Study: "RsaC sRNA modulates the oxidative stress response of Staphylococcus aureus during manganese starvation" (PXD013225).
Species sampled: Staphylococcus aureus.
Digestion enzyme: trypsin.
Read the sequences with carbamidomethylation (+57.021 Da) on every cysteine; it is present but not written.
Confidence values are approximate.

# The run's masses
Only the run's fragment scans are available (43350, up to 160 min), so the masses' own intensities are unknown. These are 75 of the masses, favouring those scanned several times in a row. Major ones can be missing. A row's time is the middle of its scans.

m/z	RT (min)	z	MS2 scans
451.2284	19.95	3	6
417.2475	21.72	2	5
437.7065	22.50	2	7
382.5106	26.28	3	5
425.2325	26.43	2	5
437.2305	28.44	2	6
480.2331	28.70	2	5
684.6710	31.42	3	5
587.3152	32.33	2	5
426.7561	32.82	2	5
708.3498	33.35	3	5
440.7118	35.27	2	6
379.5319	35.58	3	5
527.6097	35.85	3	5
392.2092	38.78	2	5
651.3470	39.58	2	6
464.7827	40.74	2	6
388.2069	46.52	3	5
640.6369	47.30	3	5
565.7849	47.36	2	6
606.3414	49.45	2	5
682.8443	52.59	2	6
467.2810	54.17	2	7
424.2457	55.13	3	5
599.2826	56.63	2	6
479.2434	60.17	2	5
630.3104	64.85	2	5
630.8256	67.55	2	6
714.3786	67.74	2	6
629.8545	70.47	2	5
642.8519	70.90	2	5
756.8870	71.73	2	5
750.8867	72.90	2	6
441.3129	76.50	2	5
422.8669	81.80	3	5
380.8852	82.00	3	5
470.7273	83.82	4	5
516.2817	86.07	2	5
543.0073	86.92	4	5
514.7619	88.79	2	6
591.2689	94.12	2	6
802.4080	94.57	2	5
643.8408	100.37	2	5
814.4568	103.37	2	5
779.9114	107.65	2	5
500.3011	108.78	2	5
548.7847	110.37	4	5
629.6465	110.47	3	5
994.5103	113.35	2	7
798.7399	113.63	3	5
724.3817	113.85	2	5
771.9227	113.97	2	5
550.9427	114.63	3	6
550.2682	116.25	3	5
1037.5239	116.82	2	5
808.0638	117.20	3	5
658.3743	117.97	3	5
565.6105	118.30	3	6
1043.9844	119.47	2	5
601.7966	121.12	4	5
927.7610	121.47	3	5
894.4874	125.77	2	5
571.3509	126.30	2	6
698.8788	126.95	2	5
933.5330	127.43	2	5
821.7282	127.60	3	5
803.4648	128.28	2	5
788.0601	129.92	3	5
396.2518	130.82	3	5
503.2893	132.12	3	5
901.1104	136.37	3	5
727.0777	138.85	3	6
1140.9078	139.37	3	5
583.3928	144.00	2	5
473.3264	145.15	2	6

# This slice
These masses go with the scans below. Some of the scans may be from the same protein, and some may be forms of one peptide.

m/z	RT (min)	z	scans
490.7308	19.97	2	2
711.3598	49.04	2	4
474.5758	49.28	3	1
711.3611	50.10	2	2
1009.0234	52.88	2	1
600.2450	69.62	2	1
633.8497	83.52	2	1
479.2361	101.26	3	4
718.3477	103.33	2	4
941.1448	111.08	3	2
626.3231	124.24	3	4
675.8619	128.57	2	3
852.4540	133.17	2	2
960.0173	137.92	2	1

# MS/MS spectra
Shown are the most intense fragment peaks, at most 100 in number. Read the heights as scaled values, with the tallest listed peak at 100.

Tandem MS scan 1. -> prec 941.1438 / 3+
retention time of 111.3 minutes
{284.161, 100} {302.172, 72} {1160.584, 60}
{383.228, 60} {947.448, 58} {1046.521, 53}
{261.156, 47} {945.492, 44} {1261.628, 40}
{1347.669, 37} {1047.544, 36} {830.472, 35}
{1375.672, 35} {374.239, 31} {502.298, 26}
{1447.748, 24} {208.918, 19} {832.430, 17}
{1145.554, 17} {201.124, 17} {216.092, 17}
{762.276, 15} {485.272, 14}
Top hit: SLTVPIKNSYEDVNTNTDGSALQINK
Match confidence: 90%
Alternatives: none
Assignments: y2 at 261.156 | y3 at 374.239 | y4 at 502.298 | y8 at 830.472 | y9 at 945.492 | y11 at 1160.584 | y12 at 1261.628 | y13 at 1375.672 | b2 at 201.124 | b3 at 302.172 | b12 at 1347.669 | y4-NH3 at 485.272 | b3-H2O at 284.161 | b4-H2O at 383.228

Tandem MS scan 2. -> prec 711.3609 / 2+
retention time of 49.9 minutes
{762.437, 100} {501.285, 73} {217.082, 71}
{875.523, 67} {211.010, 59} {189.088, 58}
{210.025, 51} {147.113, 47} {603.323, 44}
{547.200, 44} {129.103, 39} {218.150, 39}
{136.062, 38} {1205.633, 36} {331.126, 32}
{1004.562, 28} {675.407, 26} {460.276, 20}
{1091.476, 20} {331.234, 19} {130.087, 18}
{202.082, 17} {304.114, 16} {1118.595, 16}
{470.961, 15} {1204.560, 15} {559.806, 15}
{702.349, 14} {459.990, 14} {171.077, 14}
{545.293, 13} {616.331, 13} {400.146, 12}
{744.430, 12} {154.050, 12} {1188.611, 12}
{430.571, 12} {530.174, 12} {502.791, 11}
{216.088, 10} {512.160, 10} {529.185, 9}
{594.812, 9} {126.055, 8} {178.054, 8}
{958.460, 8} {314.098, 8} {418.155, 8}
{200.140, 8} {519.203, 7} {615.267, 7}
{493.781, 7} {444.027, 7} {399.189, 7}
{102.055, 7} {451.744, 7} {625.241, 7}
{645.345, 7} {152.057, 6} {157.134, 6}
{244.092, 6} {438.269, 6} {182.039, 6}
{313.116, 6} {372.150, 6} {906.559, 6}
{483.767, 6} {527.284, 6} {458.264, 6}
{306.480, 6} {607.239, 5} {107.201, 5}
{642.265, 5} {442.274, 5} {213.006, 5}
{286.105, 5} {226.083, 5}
Top hit: SESNEISSKEIAK
Match confidence: 99%
Alternatives: none
Assignments: y1 at 147.113 | y2 at 218.150 | y3 at 331.234 | y4 at 460.276 | y6 at 675.407 | y7 at 762.437 | y8 at 875.523 | y8++ at 438.269 | y9 at 1004.562 | y9++ at 502.791 | y10 at 1118.595 | y10++ at 559.806 | y11 at 1205.633 | y11++ at 603.323 | b2 at 217.082 | b3 at 304.114 | b4 at 418.155 | b5 at 547.200 | b10 at 1091.476 | b11 at 1204.560 | y1-H2O at 129.103 | y1-NH3 at 130.087 | y2-H2O at 200.140 | y7-H2O at 744.430 | y9-H2O++ at 493.781 | y11-NH3 at 1188.611 | y11-NH3++ at 594.812 | b3-H2O at 286.105 | b4-H2O at 400.146 | b5-H2O at 529.185 | b5-NH3 at 530.174 | b6-H2O at 642.265 | a2 at 189.088 | a5 at 519.203 | parent-H2O++ at 702.349 | SN internal at 202.082 | NE-H2O internal at 226.083 | NE internal at 244.092 | ESN-H2O internal at 313.116 | ESN internal at 331.126 | SKEI internal at 458.264 | immonium E at 102.055

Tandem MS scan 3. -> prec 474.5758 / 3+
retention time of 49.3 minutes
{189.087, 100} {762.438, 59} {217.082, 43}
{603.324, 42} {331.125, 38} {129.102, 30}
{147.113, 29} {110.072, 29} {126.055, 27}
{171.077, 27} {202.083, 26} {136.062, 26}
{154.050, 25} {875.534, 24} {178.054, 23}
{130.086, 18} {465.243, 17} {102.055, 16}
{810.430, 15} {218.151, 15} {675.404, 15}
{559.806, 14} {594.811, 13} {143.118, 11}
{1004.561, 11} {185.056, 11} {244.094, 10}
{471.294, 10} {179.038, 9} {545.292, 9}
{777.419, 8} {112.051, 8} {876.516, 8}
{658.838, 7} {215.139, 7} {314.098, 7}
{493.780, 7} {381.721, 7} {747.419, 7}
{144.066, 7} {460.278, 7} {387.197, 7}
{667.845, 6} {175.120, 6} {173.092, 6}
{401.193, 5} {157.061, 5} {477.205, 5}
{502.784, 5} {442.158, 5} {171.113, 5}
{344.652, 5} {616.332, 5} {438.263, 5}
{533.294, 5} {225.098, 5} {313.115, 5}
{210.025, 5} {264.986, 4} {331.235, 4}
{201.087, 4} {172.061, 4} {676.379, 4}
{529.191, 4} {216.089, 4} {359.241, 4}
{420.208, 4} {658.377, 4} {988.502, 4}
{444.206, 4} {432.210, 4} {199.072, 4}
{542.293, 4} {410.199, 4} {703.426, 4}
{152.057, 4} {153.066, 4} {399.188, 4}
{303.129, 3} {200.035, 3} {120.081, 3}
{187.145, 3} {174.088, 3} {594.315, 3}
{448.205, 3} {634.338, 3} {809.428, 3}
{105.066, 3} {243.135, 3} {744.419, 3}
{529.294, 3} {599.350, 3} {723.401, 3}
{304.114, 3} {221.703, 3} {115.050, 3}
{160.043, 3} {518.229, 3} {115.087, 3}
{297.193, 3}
Same neutral mass as scan 2, in a different charge state. Recurring here: scan 2's y4, y6, y7, y8++, y9, y9++, y10++ and y11++.
Top hit: SESNEISSKEIAK
Match confidence: 99%
Alternatives: none
Assignments: y1 at 147.113 | y2 at 218.151 | y3 at 331.235 | y4 at 460.278 | y6 at 675.404 | y7 at 762.438 | y7++ at 381.721 | y8++ at 438.263 | y9 at 1004.561 | y9++ at 502.784 | y10++ at 559.806 | y11++ at 603.324 | y12++ at 667.845 | b2 at 217.082 | b3 at 304.114 | y1-H2O at 129.102 | y1-NH3 at 130.086 | y6-NH3 at 658.377 | y7-H2O at 744.419 | y9-H2O++ at 493.780 | y11-H2O++ at 594.315 | y11-NH3++ at 594.811 | y12-H2O++ at 658.838 | b2-H2O at 199.072 | b5-H2O at 529.191 | a2 at 189.087 | SN-CO internal at 174.088 | SN internal at 202.083 | EI-CO internal at 215.139 | EI internal at 243.135 | NE internal at 244.094 | ESN-H2O internal at 313.115 | ESN internal at 331.125 | SSKE internal at 432.210 | SNEI internal at 444.206 | immonium E at 102.055

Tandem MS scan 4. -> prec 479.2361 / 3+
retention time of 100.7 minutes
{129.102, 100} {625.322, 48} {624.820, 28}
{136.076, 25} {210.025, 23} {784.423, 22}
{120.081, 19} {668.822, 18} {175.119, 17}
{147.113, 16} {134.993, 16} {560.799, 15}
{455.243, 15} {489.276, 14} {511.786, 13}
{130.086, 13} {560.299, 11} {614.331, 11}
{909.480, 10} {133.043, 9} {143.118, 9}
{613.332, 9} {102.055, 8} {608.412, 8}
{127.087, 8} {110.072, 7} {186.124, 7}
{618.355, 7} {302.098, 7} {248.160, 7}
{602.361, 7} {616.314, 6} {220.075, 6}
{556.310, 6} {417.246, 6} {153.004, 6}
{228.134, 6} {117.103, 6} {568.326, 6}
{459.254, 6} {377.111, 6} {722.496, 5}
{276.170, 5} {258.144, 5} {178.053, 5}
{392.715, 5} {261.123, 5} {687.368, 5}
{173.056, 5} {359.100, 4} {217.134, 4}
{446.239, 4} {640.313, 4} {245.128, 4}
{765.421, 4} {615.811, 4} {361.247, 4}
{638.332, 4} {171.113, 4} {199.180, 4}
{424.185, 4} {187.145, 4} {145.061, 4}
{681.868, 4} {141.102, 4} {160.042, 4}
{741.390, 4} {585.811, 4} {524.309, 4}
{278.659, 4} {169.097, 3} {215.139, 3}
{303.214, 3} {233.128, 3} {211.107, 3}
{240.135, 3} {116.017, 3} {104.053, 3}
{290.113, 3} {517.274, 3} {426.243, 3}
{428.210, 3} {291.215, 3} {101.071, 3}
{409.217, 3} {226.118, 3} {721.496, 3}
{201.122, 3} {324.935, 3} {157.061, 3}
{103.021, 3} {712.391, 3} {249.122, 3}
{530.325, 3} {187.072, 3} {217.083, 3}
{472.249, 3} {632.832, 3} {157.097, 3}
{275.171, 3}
Top hit: CSEFKPYYLTK
Match confidence: 99%
Alternatives: none
Assignments: y1 at 147.113 | y2 at 248.160 | y3 at 361.247 | y4 at 524.309 | y5 at 687.368 | y6 at 784.423 | y6++ at 392.715 | y10++ at 638.332 | b3 at 377.111 | y1-H2O at 129.102 | y1-NH3 at 130.086 | y9-H2O++ at 585.811 | b3-H2O at 359.100 | a1 at 133.043 | a2 at 220.075 | immonium E at 102.055 | immonium F at 120.081 | immonium Y at 136.076

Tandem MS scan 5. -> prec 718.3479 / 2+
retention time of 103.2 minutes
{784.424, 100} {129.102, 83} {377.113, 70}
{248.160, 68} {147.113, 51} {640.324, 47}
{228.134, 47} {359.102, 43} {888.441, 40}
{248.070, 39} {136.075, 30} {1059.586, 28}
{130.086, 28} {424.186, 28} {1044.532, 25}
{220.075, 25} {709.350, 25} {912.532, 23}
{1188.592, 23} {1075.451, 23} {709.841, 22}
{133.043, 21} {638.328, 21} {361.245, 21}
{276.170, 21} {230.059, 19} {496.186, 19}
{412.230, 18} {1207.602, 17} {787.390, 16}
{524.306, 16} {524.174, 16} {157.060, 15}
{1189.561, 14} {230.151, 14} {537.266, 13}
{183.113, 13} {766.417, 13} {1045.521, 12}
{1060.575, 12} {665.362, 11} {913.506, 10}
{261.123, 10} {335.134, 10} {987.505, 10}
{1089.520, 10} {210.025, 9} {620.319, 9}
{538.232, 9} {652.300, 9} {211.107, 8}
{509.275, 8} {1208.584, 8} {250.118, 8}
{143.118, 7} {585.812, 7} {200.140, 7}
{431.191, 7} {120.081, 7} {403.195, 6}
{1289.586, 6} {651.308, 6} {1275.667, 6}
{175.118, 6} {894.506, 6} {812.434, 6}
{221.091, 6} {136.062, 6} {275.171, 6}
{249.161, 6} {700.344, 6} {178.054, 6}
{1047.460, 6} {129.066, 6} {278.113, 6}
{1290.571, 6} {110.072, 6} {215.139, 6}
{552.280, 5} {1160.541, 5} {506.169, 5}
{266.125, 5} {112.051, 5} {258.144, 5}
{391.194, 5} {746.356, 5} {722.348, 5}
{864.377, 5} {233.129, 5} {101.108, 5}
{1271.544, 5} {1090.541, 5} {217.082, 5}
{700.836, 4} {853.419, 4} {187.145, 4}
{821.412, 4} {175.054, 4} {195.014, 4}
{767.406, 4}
Same neutral mass as scan 4, at another charge, but 2 min later. The peaks in common include that scan's b3, y1, y2, y3, y4, y6 and y10++.
Top hit: CSEFKPYYLTK
Match confidence: 99%
Alternatives: none
Assignments: y1 at 147.113 | y2 at 248.160 | y3 at 361.245 | y4 at 524.306 | y6 at 784.424 | y8 at 1059.586 | y10 at 1275.667 | y10++ at 638.328 | b2 at 248.070 | b3 at 377.113 | b8 at 1075.451 | b8++ at 538.232 | b10 at 1289.586 | y1-H2O at 129.102 | y1-NH3 at 130.086 | y2-H2O at 230.151 | y6-H2O at 766.417 | y7-H2O at 894.506 | y9-H2O++ at 585.812 | b2-H2O at 230.059 | b3-H2O at 359.102 | b4-H2O at 506.169 | a1 at 133.043 | a2 at 220.075 | a8 at 1047.460 | parent-H2O++ at 709.350 | parent-NH3++ at 709.841 | LT-CO internal at 187.145 | LT internal at 215.139 | SE internal at 217.082 | PY-CO internal at 233.129 | PY internal at 261.123 | FK internal at 276.170 | PYY internal at 424.186 | KPYY internal at 552.280 | immonium K at 101.108 | immonium F at 120.081 | immonium Y at 136.075

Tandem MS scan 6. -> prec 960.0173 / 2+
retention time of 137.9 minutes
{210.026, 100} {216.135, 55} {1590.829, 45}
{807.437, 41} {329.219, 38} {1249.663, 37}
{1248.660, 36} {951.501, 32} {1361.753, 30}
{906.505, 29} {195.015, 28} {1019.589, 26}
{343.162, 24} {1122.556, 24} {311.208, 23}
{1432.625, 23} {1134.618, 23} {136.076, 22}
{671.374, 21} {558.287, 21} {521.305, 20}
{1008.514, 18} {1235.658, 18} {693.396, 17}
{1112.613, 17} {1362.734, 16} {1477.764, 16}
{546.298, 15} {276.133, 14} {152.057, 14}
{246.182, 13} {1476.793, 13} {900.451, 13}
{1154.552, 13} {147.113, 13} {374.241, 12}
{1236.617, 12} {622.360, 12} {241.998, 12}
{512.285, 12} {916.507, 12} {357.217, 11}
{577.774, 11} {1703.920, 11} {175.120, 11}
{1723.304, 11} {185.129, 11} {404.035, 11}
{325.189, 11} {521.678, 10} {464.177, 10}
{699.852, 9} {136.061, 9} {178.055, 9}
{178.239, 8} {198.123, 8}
Top hit: SKINDINDLVNATFQVK
Match confidence: 99%
Alternatives: none
Assignments: y1 at 147.113 | y2 at 246.182 | y3 at 374.241 | y4 at 521.305 | y5 at 622.360 | y6 at 693.396 | y7 at 807.437 | y8 at 906.505 | y9 at 1019.589 | y10 at 1134.618 | y11 at 1248.660 | y12 at 1361.753 | y13 at 1476.793 | y14 at 1590.829 | y15 at 1703.920 | y16++ at 916.507 | b2 at 216.135 | b3 at 329.219 | b5 at 558.287 | b6 at 671.374 | b8 at 900.451 | b10 at 1112.613 | y3-NH3 at 357.217 | b2-H2O at 198.123 | b3-H2O at 311.208 | parent-NH3++ at 951.501 | FQ internal at 276.133 | IND internal at 343.162 | y11 iso1 at 1249.663
Probable co-eluting peptide: LGTAPEEAEANAYDIVLNGYELGGGSIR (3+), giving y1 at 175.120 | y6 at 546.298 | y10 at 1008.514 | y11 at 1122.556 | b14 at 1432.625

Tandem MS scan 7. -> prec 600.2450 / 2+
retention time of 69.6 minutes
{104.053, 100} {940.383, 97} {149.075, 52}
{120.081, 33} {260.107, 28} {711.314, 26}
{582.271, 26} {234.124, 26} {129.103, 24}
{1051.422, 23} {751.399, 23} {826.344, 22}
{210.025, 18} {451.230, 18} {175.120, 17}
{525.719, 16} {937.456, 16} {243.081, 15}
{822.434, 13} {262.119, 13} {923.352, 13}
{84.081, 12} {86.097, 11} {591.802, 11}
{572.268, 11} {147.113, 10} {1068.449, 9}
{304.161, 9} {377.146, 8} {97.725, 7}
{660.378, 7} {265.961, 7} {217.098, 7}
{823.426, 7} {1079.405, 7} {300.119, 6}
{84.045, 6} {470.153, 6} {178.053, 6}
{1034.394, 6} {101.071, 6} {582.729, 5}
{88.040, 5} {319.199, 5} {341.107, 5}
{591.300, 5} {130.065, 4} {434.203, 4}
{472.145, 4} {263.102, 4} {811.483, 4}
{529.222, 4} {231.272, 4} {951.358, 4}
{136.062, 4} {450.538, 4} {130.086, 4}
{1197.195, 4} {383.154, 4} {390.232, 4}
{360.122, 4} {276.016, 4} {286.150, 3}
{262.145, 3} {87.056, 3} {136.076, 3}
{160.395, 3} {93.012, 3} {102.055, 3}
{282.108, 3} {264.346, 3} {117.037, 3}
Top hit: MQNDEMFER
Match confidence: 99%
Alternatives: none
Assignments: y1 at 175.120 | y2 at 304.161 | y3 at 451.230 | y4 at 582.271 | y5 at 711.314 | y6 at 826.344 | y7 at 940.383 | y8 at 1068.449 | b2 at 260.107 | y2-H2O at 286.150 | y3-NH3 at 434.203 | y7-NH3 at 923.352 | y8-NH3 at 1051.422 | y8-H2O++ at 525.719 | b2-NH3 at 243.081 | b4-NH3 at 472.145 | immonium E-H2O at 84.045 | immonium N at 87.056 | immonium D at 88.040 | immonium Q at 101.071 | immonium E at 102.055 | immonium M at 104.053 | immonium F at 120.081
Probable co-eluting peptide: NFDAPTYATAK (2+), giving y1 at 147.113 | b2 at 262.119 | y3 at 319.199 | b3 at 377.146 | y4 at 390.232 | y7 at 751.399 | y8 at 822.434

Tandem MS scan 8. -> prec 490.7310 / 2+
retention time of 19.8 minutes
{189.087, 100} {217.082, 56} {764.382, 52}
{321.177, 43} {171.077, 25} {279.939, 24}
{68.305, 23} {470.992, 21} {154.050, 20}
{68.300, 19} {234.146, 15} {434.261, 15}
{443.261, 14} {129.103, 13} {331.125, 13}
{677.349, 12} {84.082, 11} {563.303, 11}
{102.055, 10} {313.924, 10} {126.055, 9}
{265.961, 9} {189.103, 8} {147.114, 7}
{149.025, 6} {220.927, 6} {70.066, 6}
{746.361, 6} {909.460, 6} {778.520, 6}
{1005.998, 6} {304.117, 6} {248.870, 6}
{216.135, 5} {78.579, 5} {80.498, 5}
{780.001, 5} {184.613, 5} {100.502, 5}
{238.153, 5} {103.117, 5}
Relative to scan 3, the neutral mass is about 441.26 Da lighter. Shared peaks include that scan's b2, b3 and y1. Moved by the same mass: scan 3's y6 to 234.146 (y2 here), y7 to 321.177 (y3 here), y9 to 563.303 (y5 here).
Top hit: SESNEISSK
Match confidence: 99%
Alternatives: none
Assignments: y1 at 147.114 | y2 at 234.146 | y3 at 321.177 | y4 at 434.261 | y5 at 563.303 | y6 at 677.349 | y7 at 764.382 | b2 at 217.082 | b3 at 304.117 | y1-H2O at 129.103 | y2-H2O at 216.135 | y7-H2O at 746.361 | a2 at 189.087 | ESN internal at 331.125 | immonium K-NH3 at 84.082 | immonium E at 102.055

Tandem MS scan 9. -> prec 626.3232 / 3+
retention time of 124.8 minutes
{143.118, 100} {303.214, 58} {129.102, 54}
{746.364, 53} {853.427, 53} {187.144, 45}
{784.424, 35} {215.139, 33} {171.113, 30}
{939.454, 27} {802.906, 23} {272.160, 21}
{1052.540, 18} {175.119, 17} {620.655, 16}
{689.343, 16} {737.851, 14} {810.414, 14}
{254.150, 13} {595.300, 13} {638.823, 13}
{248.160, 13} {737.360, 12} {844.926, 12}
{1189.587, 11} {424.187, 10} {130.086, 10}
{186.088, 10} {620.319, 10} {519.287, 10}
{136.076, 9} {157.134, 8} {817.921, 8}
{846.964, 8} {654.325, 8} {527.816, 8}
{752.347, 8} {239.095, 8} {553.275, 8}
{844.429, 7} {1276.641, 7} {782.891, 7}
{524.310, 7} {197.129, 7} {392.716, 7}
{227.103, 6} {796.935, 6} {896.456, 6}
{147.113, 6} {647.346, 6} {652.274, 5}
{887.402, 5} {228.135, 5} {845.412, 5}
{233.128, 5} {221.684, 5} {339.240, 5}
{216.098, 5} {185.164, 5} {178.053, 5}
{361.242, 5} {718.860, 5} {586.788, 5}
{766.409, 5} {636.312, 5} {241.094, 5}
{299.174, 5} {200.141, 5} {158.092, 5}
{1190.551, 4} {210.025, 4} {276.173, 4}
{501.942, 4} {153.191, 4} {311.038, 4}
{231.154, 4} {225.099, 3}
Relative to scan 4, this peptide measures about 441.26 Da heavier. Shared peaks include scan 4's y1, y2, y3, y4, y6 and y6++.
Top hit: EIAKCSEFKPYYLTK
Match confidence: 90%
Alternatives: none
Assignments: y1 at 147.113 | y2 at 248.160 | y3 at 361.242 | y4 at 524.310 | y6 at 784.424 | y6++ at 392.716 | y13++ at 817.921 | y1-H2O at 129.102 | y1-NH3 at 130.086 | y6-H2O at 766.409 | b10-H2O++ at 586.788 | a2 at 215.139 | parent-H2O+++ at 620.319 | immonium Y at 136.076 | parent-H2O+++ iso1 at 620.655
Probable co-eluting peptide: GITINTSHIEYQTDKR (3+), giving b2 at 171.113 | y1 at 175.119 | b3 at 272.160 | y2 at 303.214 | y4 at 519.287 | y5 at 647.346 | y6 at 810.414 | y7 at 939.454 | y8 at 1052.540

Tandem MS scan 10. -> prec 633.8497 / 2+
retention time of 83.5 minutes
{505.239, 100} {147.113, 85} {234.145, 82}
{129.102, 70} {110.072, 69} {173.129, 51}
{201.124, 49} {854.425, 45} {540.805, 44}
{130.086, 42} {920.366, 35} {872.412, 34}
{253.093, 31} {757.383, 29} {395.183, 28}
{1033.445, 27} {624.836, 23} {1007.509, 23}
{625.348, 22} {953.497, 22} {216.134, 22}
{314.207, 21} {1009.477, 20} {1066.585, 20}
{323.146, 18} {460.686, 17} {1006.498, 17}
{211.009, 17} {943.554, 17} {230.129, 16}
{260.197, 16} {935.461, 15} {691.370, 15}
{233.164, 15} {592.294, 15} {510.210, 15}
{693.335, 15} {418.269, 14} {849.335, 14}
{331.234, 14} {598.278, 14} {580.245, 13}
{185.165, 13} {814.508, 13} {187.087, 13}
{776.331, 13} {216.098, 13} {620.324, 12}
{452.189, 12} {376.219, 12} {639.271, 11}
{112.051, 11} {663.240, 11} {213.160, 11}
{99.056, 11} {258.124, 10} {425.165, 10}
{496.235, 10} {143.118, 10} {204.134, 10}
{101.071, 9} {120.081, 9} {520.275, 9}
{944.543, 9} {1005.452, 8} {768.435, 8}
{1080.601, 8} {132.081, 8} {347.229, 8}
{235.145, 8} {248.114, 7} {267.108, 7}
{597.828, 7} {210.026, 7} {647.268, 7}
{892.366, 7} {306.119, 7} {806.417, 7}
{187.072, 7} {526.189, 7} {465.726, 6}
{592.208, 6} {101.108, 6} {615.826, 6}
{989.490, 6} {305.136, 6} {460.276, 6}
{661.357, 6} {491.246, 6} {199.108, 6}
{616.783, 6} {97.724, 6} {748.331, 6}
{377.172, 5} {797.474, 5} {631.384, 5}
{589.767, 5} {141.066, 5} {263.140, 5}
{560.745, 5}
Top hit: TVIVYVTDTQK
Match confidence: 99%
Alternatives: none
Assignments: y1 at 147.113 | y3 at 376.219 | y4 at 491.246 | y5 at 592.294 | y6 at 691.370 | y7 at 854.425 | y8 at 953.497 | y9 at 1066.585 | b2 at 201.124 | b3 at 314.207 | y1-H2O at 129.102 | y1-NH3 at 130.086 | a2 at 173.129 | immonium Q at 101.071 | immonium K at 101.108
Probable co-eluting peptide: AWHDHSDAISK (2+), giving y2 at 234.145 | b2 at 258.124 | y3 at 347.229 | b3 at 395.183 | y4 at 418.269 | b4 at 510.210 | y6 at 620.324 | b5 at 647.268 | y7 at 757.383 | y8 at 872.412 | b8 at 920.366 | y9 at 1009.477 | b9 at 1033.445

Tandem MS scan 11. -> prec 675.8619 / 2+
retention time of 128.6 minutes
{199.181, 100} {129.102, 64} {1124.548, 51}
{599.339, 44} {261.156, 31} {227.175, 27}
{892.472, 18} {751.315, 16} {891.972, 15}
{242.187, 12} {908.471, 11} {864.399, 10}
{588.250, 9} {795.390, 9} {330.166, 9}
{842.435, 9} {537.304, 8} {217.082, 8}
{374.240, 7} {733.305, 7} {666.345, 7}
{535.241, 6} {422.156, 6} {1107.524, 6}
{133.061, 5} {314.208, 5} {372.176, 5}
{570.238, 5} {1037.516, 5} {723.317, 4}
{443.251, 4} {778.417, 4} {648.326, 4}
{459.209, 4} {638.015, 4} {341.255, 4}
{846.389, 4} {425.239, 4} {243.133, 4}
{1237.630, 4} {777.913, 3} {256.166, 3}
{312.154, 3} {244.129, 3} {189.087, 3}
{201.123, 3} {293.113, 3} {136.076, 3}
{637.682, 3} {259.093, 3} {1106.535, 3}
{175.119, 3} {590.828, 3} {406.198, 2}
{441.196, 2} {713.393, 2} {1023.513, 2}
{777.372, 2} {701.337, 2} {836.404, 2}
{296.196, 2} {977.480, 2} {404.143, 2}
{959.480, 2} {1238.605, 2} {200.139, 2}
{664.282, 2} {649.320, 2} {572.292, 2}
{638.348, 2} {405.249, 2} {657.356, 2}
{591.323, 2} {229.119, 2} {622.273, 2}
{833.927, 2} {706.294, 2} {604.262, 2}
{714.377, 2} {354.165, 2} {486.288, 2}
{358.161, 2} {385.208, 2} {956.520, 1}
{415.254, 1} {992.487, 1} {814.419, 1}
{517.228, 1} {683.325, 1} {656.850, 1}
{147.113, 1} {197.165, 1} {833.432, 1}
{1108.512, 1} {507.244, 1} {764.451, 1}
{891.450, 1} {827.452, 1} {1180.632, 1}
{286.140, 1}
Top hit: LISELEEYIKN
Match confidence: 99%
Alternatives: none
Assignments: y1 at 133.061 | y2 at 261.156 | y3 at 374.240 | y4 at 537.304 | y5 at 666.345 | y6 at 795.390 | y7 at 908.471 | y8 at 1037.516 | y9 at 1124.548 | y10 at 1237.630 | b2 at 227.175 | b3 at 314.208 | b4 at 443.251 | b7 at 814.419 | b8 at 977.480 | y2-NH3 at 244.129 | y5-NH3 at 649.320 | y6-H2O at 777.372 | y7-NH3 at 891.450 | y9-H2O at 1106.535 | y9-NH3 at 1107.524 | b3-H2O at 296.196 | b4-H2O at 425.239 | b8-H2O at 959.480 | a2 at 199.181 | a4 at 415.254 | SE-CO internal at 189.087 | IS internal at 201.123 | SE internal at 217.082 | IK internal at 242.187 | EL internal at 243.133 | EE internal at 259.093 | EY internal at 293.113 | ISE-H2O internal at 312.154 | ISE internal at 330.166 | ELE-H2O internal at 354.165 | ELE internal at 372.176 | EEY-H2O internal at 404.143 | YIK internal at 405.249 | EYI internal at 406.198 | EEY internal at 422.156 | SELE internal at 459.209 | LEEY internal at 535.241 | immonium Y at 136.076

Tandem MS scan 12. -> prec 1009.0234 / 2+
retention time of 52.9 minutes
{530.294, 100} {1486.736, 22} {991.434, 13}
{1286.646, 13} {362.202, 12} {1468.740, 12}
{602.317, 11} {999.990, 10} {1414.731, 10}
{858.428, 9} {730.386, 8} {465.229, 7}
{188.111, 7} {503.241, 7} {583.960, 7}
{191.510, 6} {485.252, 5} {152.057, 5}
Top hit: unidentified
Some peaks fit a peptide that may have been co-isolated: KSSAEVQQTQQASIPASQK (2+), giving y3 at 362.202 | y5 at 530.294 | b6 at 602.317 | b8 at 858.428 | y13 at 1414.731

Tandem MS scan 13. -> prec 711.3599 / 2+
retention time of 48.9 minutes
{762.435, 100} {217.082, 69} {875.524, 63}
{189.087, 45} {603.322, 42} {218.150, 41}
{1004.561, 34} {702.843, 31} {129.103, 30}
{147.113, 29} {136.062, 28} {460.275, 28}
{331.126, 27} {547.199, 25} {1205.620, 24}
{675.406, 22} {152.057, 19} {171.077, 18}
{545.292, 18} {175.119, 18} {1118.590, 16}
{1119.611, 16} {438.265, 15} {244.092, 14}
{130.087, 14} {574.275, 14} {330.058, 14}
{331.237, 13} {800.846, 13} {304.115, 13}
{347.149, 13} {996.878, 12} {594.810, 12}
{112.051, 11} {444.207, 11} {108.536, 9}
The same neutral mass as scan 3, in a different charge state and at about the same time. The peaks in common include that scan's y2, y3, y4, y6, y7, y8++, y9 and y11++.
Top hit: SESNEISSKEIAK
Match confidence: 99%
Alternatives: none
Assignments: y1 at 147.113 | y2 at 218.150 | y3 at 331.237 | y4 at 460.275 | y6 at 675.406 | y7 at 762.435 | y8 at 875.524 | y8++ at 438.265 | y9 at 1004.561 | y10 at 1118.590 | y11 at 1205.620 | y11++ at 603.322 | b2 at 217.082 | b3 at 304.115 | b5 at 547.199 | y1-H2O at 129.103 | y1-NH3 at 130.087 | y11-NH3++ at 594.810 | a2 at 189.087 | parent-NH3++ at 702.843 | NE internal at 244.092 | ESN internal at 331.126 | SNEI internal at 444.207

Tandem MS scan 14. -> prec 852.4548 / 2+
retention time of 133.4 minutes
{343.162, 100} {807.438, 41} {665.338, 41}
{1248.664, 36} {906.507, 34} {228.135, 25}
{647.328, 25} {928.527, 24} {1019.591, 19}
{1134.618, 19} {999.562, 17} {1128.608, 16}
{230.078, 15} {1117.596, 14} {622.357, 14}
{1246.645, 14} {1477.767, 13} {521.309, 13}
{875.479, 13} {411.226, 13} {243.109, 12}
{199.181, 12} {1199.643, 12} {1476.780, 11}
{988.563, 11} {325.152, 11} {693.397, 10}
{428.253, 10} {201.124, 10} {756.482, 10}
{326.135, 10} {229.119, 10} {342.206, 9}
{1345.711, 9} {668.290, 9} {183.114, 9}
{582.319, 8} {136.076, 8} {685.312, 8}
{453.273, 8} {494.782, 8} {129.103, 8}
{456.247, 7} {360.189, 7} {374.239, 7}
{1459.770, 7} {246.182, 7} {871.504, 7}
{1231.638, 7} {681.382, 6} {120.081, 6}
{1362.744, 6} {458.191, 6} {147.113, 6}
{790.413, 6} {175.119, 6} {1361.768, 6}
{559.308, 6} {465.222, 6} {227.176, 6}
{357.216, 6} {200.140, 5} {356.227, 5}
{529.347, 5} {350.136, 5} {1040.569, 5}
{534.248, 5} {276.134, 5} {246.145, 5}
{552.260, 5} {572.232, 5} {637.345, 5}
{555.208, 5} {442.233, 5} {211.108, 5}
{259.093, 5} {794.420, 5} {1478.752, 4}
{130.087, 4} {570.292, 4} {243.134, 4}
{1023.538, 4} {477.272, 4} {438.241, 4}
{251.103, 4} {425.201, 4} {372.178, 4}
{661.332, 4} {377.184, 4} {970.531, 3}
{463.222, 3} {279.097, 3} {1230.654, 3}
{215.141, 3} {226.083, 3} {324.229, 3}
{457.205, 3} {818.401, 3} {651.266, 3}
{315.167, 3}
Relative to scan 6, this peptide measures about 215.12 Da lighter. Shared peaks include that scan's y5, y6, y7, y8, y9, y10, y11 and y13. Shifted by that mass: that scan's b5 to 343.162 (b3 here), b6 to 456.247 (b4 here), b8 to 685.312 (b6 here).
Top hit: INDINDLVNATFQVK
Match confidence: 99%
Alternatives: none
Assignments: y1 at 147.113 | y2 at 246.182 | y3 at 374.239 | y4 at 521.309 | y5 at 622.357 | y6 at 693.397 | y7 at 807.438 | y8 at 906.507 | y9 at 1019.591 | y10 at 1134.618 | y11 at 1248.664 | y12++ at 681.382 | y13 at 1476.780 | b2 at 228.135 | b3 at 343.162 | b4 at 456.247 | b5 at 570.292 | b6 at 685.312 | y1-H2O at 129.103 | y1-NH3 at 130.087 | y3-NH3 at 357.216 | y7-NH3 at 790.413 | y10-NH3 at 1117.596 | y11-H2O at 1230.654 | y11-NH3 at 1231.638 | b2-NH3 at 211.108 | b3-H2O at 325.152 | b3-NH3 at 326.135 | b4-H2O at 438.241 | b6-NH3 at 668.290 | a2 at 200.140 | a3 at 315.167 | a4 at 428.253 | DI-CO internal at 201.124 | DI internal at 229.119 | ND internal at 230.078 | FQ internal at 276.134 | TFQ internal at 377.184 | NDLV internal at 442.233 | NDIN internal at 457.205 | DIND internal at 458.191 | immonium F at 120.081
Probable co-eluting peptide: LLDYAEAGDNIGALLR (2+), giving y1 at 175.119 | b2 at 227.176 | b3 at 342.206 | y5 at 529.347 | y8 at 871.504 | y9 at 928.527 | y10 at 999.562 | y11 at 1128.608 | y12 at 1199.643

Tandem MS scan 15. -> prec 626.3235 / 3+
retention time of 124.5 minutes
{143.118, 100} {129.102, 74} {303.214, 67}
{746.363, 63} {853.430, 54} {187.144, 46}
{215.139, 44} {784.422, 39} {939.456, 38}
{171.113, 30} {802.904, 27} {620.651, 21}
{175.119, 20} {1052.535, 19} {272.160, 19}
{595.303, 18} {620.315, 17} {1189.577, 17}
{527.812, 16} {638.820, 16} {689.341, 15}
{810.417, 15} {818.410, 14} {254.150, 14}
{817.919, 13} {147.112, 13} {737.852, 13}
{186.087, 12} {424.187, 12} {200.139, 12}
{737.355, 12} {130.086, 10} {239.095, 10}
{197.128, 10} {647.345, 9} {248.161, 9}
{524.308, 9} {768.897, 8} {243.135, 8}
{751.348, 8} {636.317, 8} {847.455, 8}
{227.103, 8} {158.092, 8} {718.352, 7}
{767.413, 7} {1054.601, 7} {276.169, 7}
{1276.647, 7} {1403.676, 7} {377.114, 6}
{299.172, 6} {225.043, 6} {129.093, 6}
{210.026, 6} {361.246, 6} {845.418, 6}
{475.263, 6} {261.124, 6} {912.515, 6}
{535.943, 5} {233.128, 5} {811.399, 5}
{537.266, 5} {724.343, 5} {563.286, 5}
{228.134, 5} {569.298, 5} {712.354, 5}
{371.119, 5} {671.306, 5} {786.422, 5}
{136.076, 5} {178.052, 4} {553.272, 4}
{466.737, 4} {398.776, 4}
The same precursor as scan 9 and at about the same time. Recurring here: scan 9's y1, y2, y3, y4, y6 and y13++.
Top hit: EIAKCSEFKPYYLTK
Match confidence: 99%
Alternatives: none
Assignments: y1 at 147.112 | y2 at 248.161 | y3 at 361.246 | y4 at 524.308 | y6 at 784.422 | y7 at 912.515 | y11++ at 718.352 | y13++ at 817.919 | b2 at 243.135 | b6 at 689.341 | y1-H2O at 129.102 | y1-NH3 at 130.086 | a2 at 215.139 | parent-H2O+++ at 620.315 | parent-NH3+++ at 620.651 | immonium Y at 136.076
Probable co-eluting peptide: GITINTSHIEYQTDKR (3+), giving b2 at 171.113 | y1 at 175.119 | b3 at 272.160 | y2 at 303.214 | y5 at 647.345 | y6 at 810.417 | y7 at 939.456 | y8 at 1052.535

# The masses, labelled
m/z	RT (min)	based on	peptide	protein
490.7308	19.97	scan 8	SESNEISSK	sarR
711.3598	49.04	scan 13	SESNEISSKEIAK	sarR
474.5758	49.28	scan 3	SESNEISSKEIAK	sarR
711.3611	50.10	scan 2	SESNEISSKEIAK	sarR
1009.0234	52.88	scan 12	unlabelled	-
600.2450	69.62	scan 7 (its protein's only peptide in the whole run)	MQNDEMFER	Uracil permease (A0A6G4JJC2) (rests on one peptide)
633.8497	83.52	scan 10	TVIVYVTDTQK	sarR
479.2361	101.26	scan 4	CSEFKPYYLTK	sarR
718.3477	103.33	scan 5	CSEFKPYYLTK	sarR
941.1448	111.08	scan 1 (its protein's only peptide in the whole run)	SLTVPIKNSYEDVNTNTDGSALQINK	msrR (rests on one peptide)
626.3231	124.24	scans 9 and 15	EIAKCSEFKPYYLTK	sarR
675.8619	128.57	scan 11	LISELEEYIKN	sarR
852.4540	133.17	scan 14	INDINDLVNATFQVK	sarR
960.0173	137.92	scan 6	SKINDINDLVNATFQVK	sarR

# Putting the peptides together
- Scans 2, 3, 4, 5, 6, 8, 9, 10, 11, 13, 14 and 15: 8 peptides of HTH-type transcriptional regulator SarR (sarR, Q7A2M3). These scans cover residues 2-18, 44-67, 89-99 and 105-115 of its 115 residues.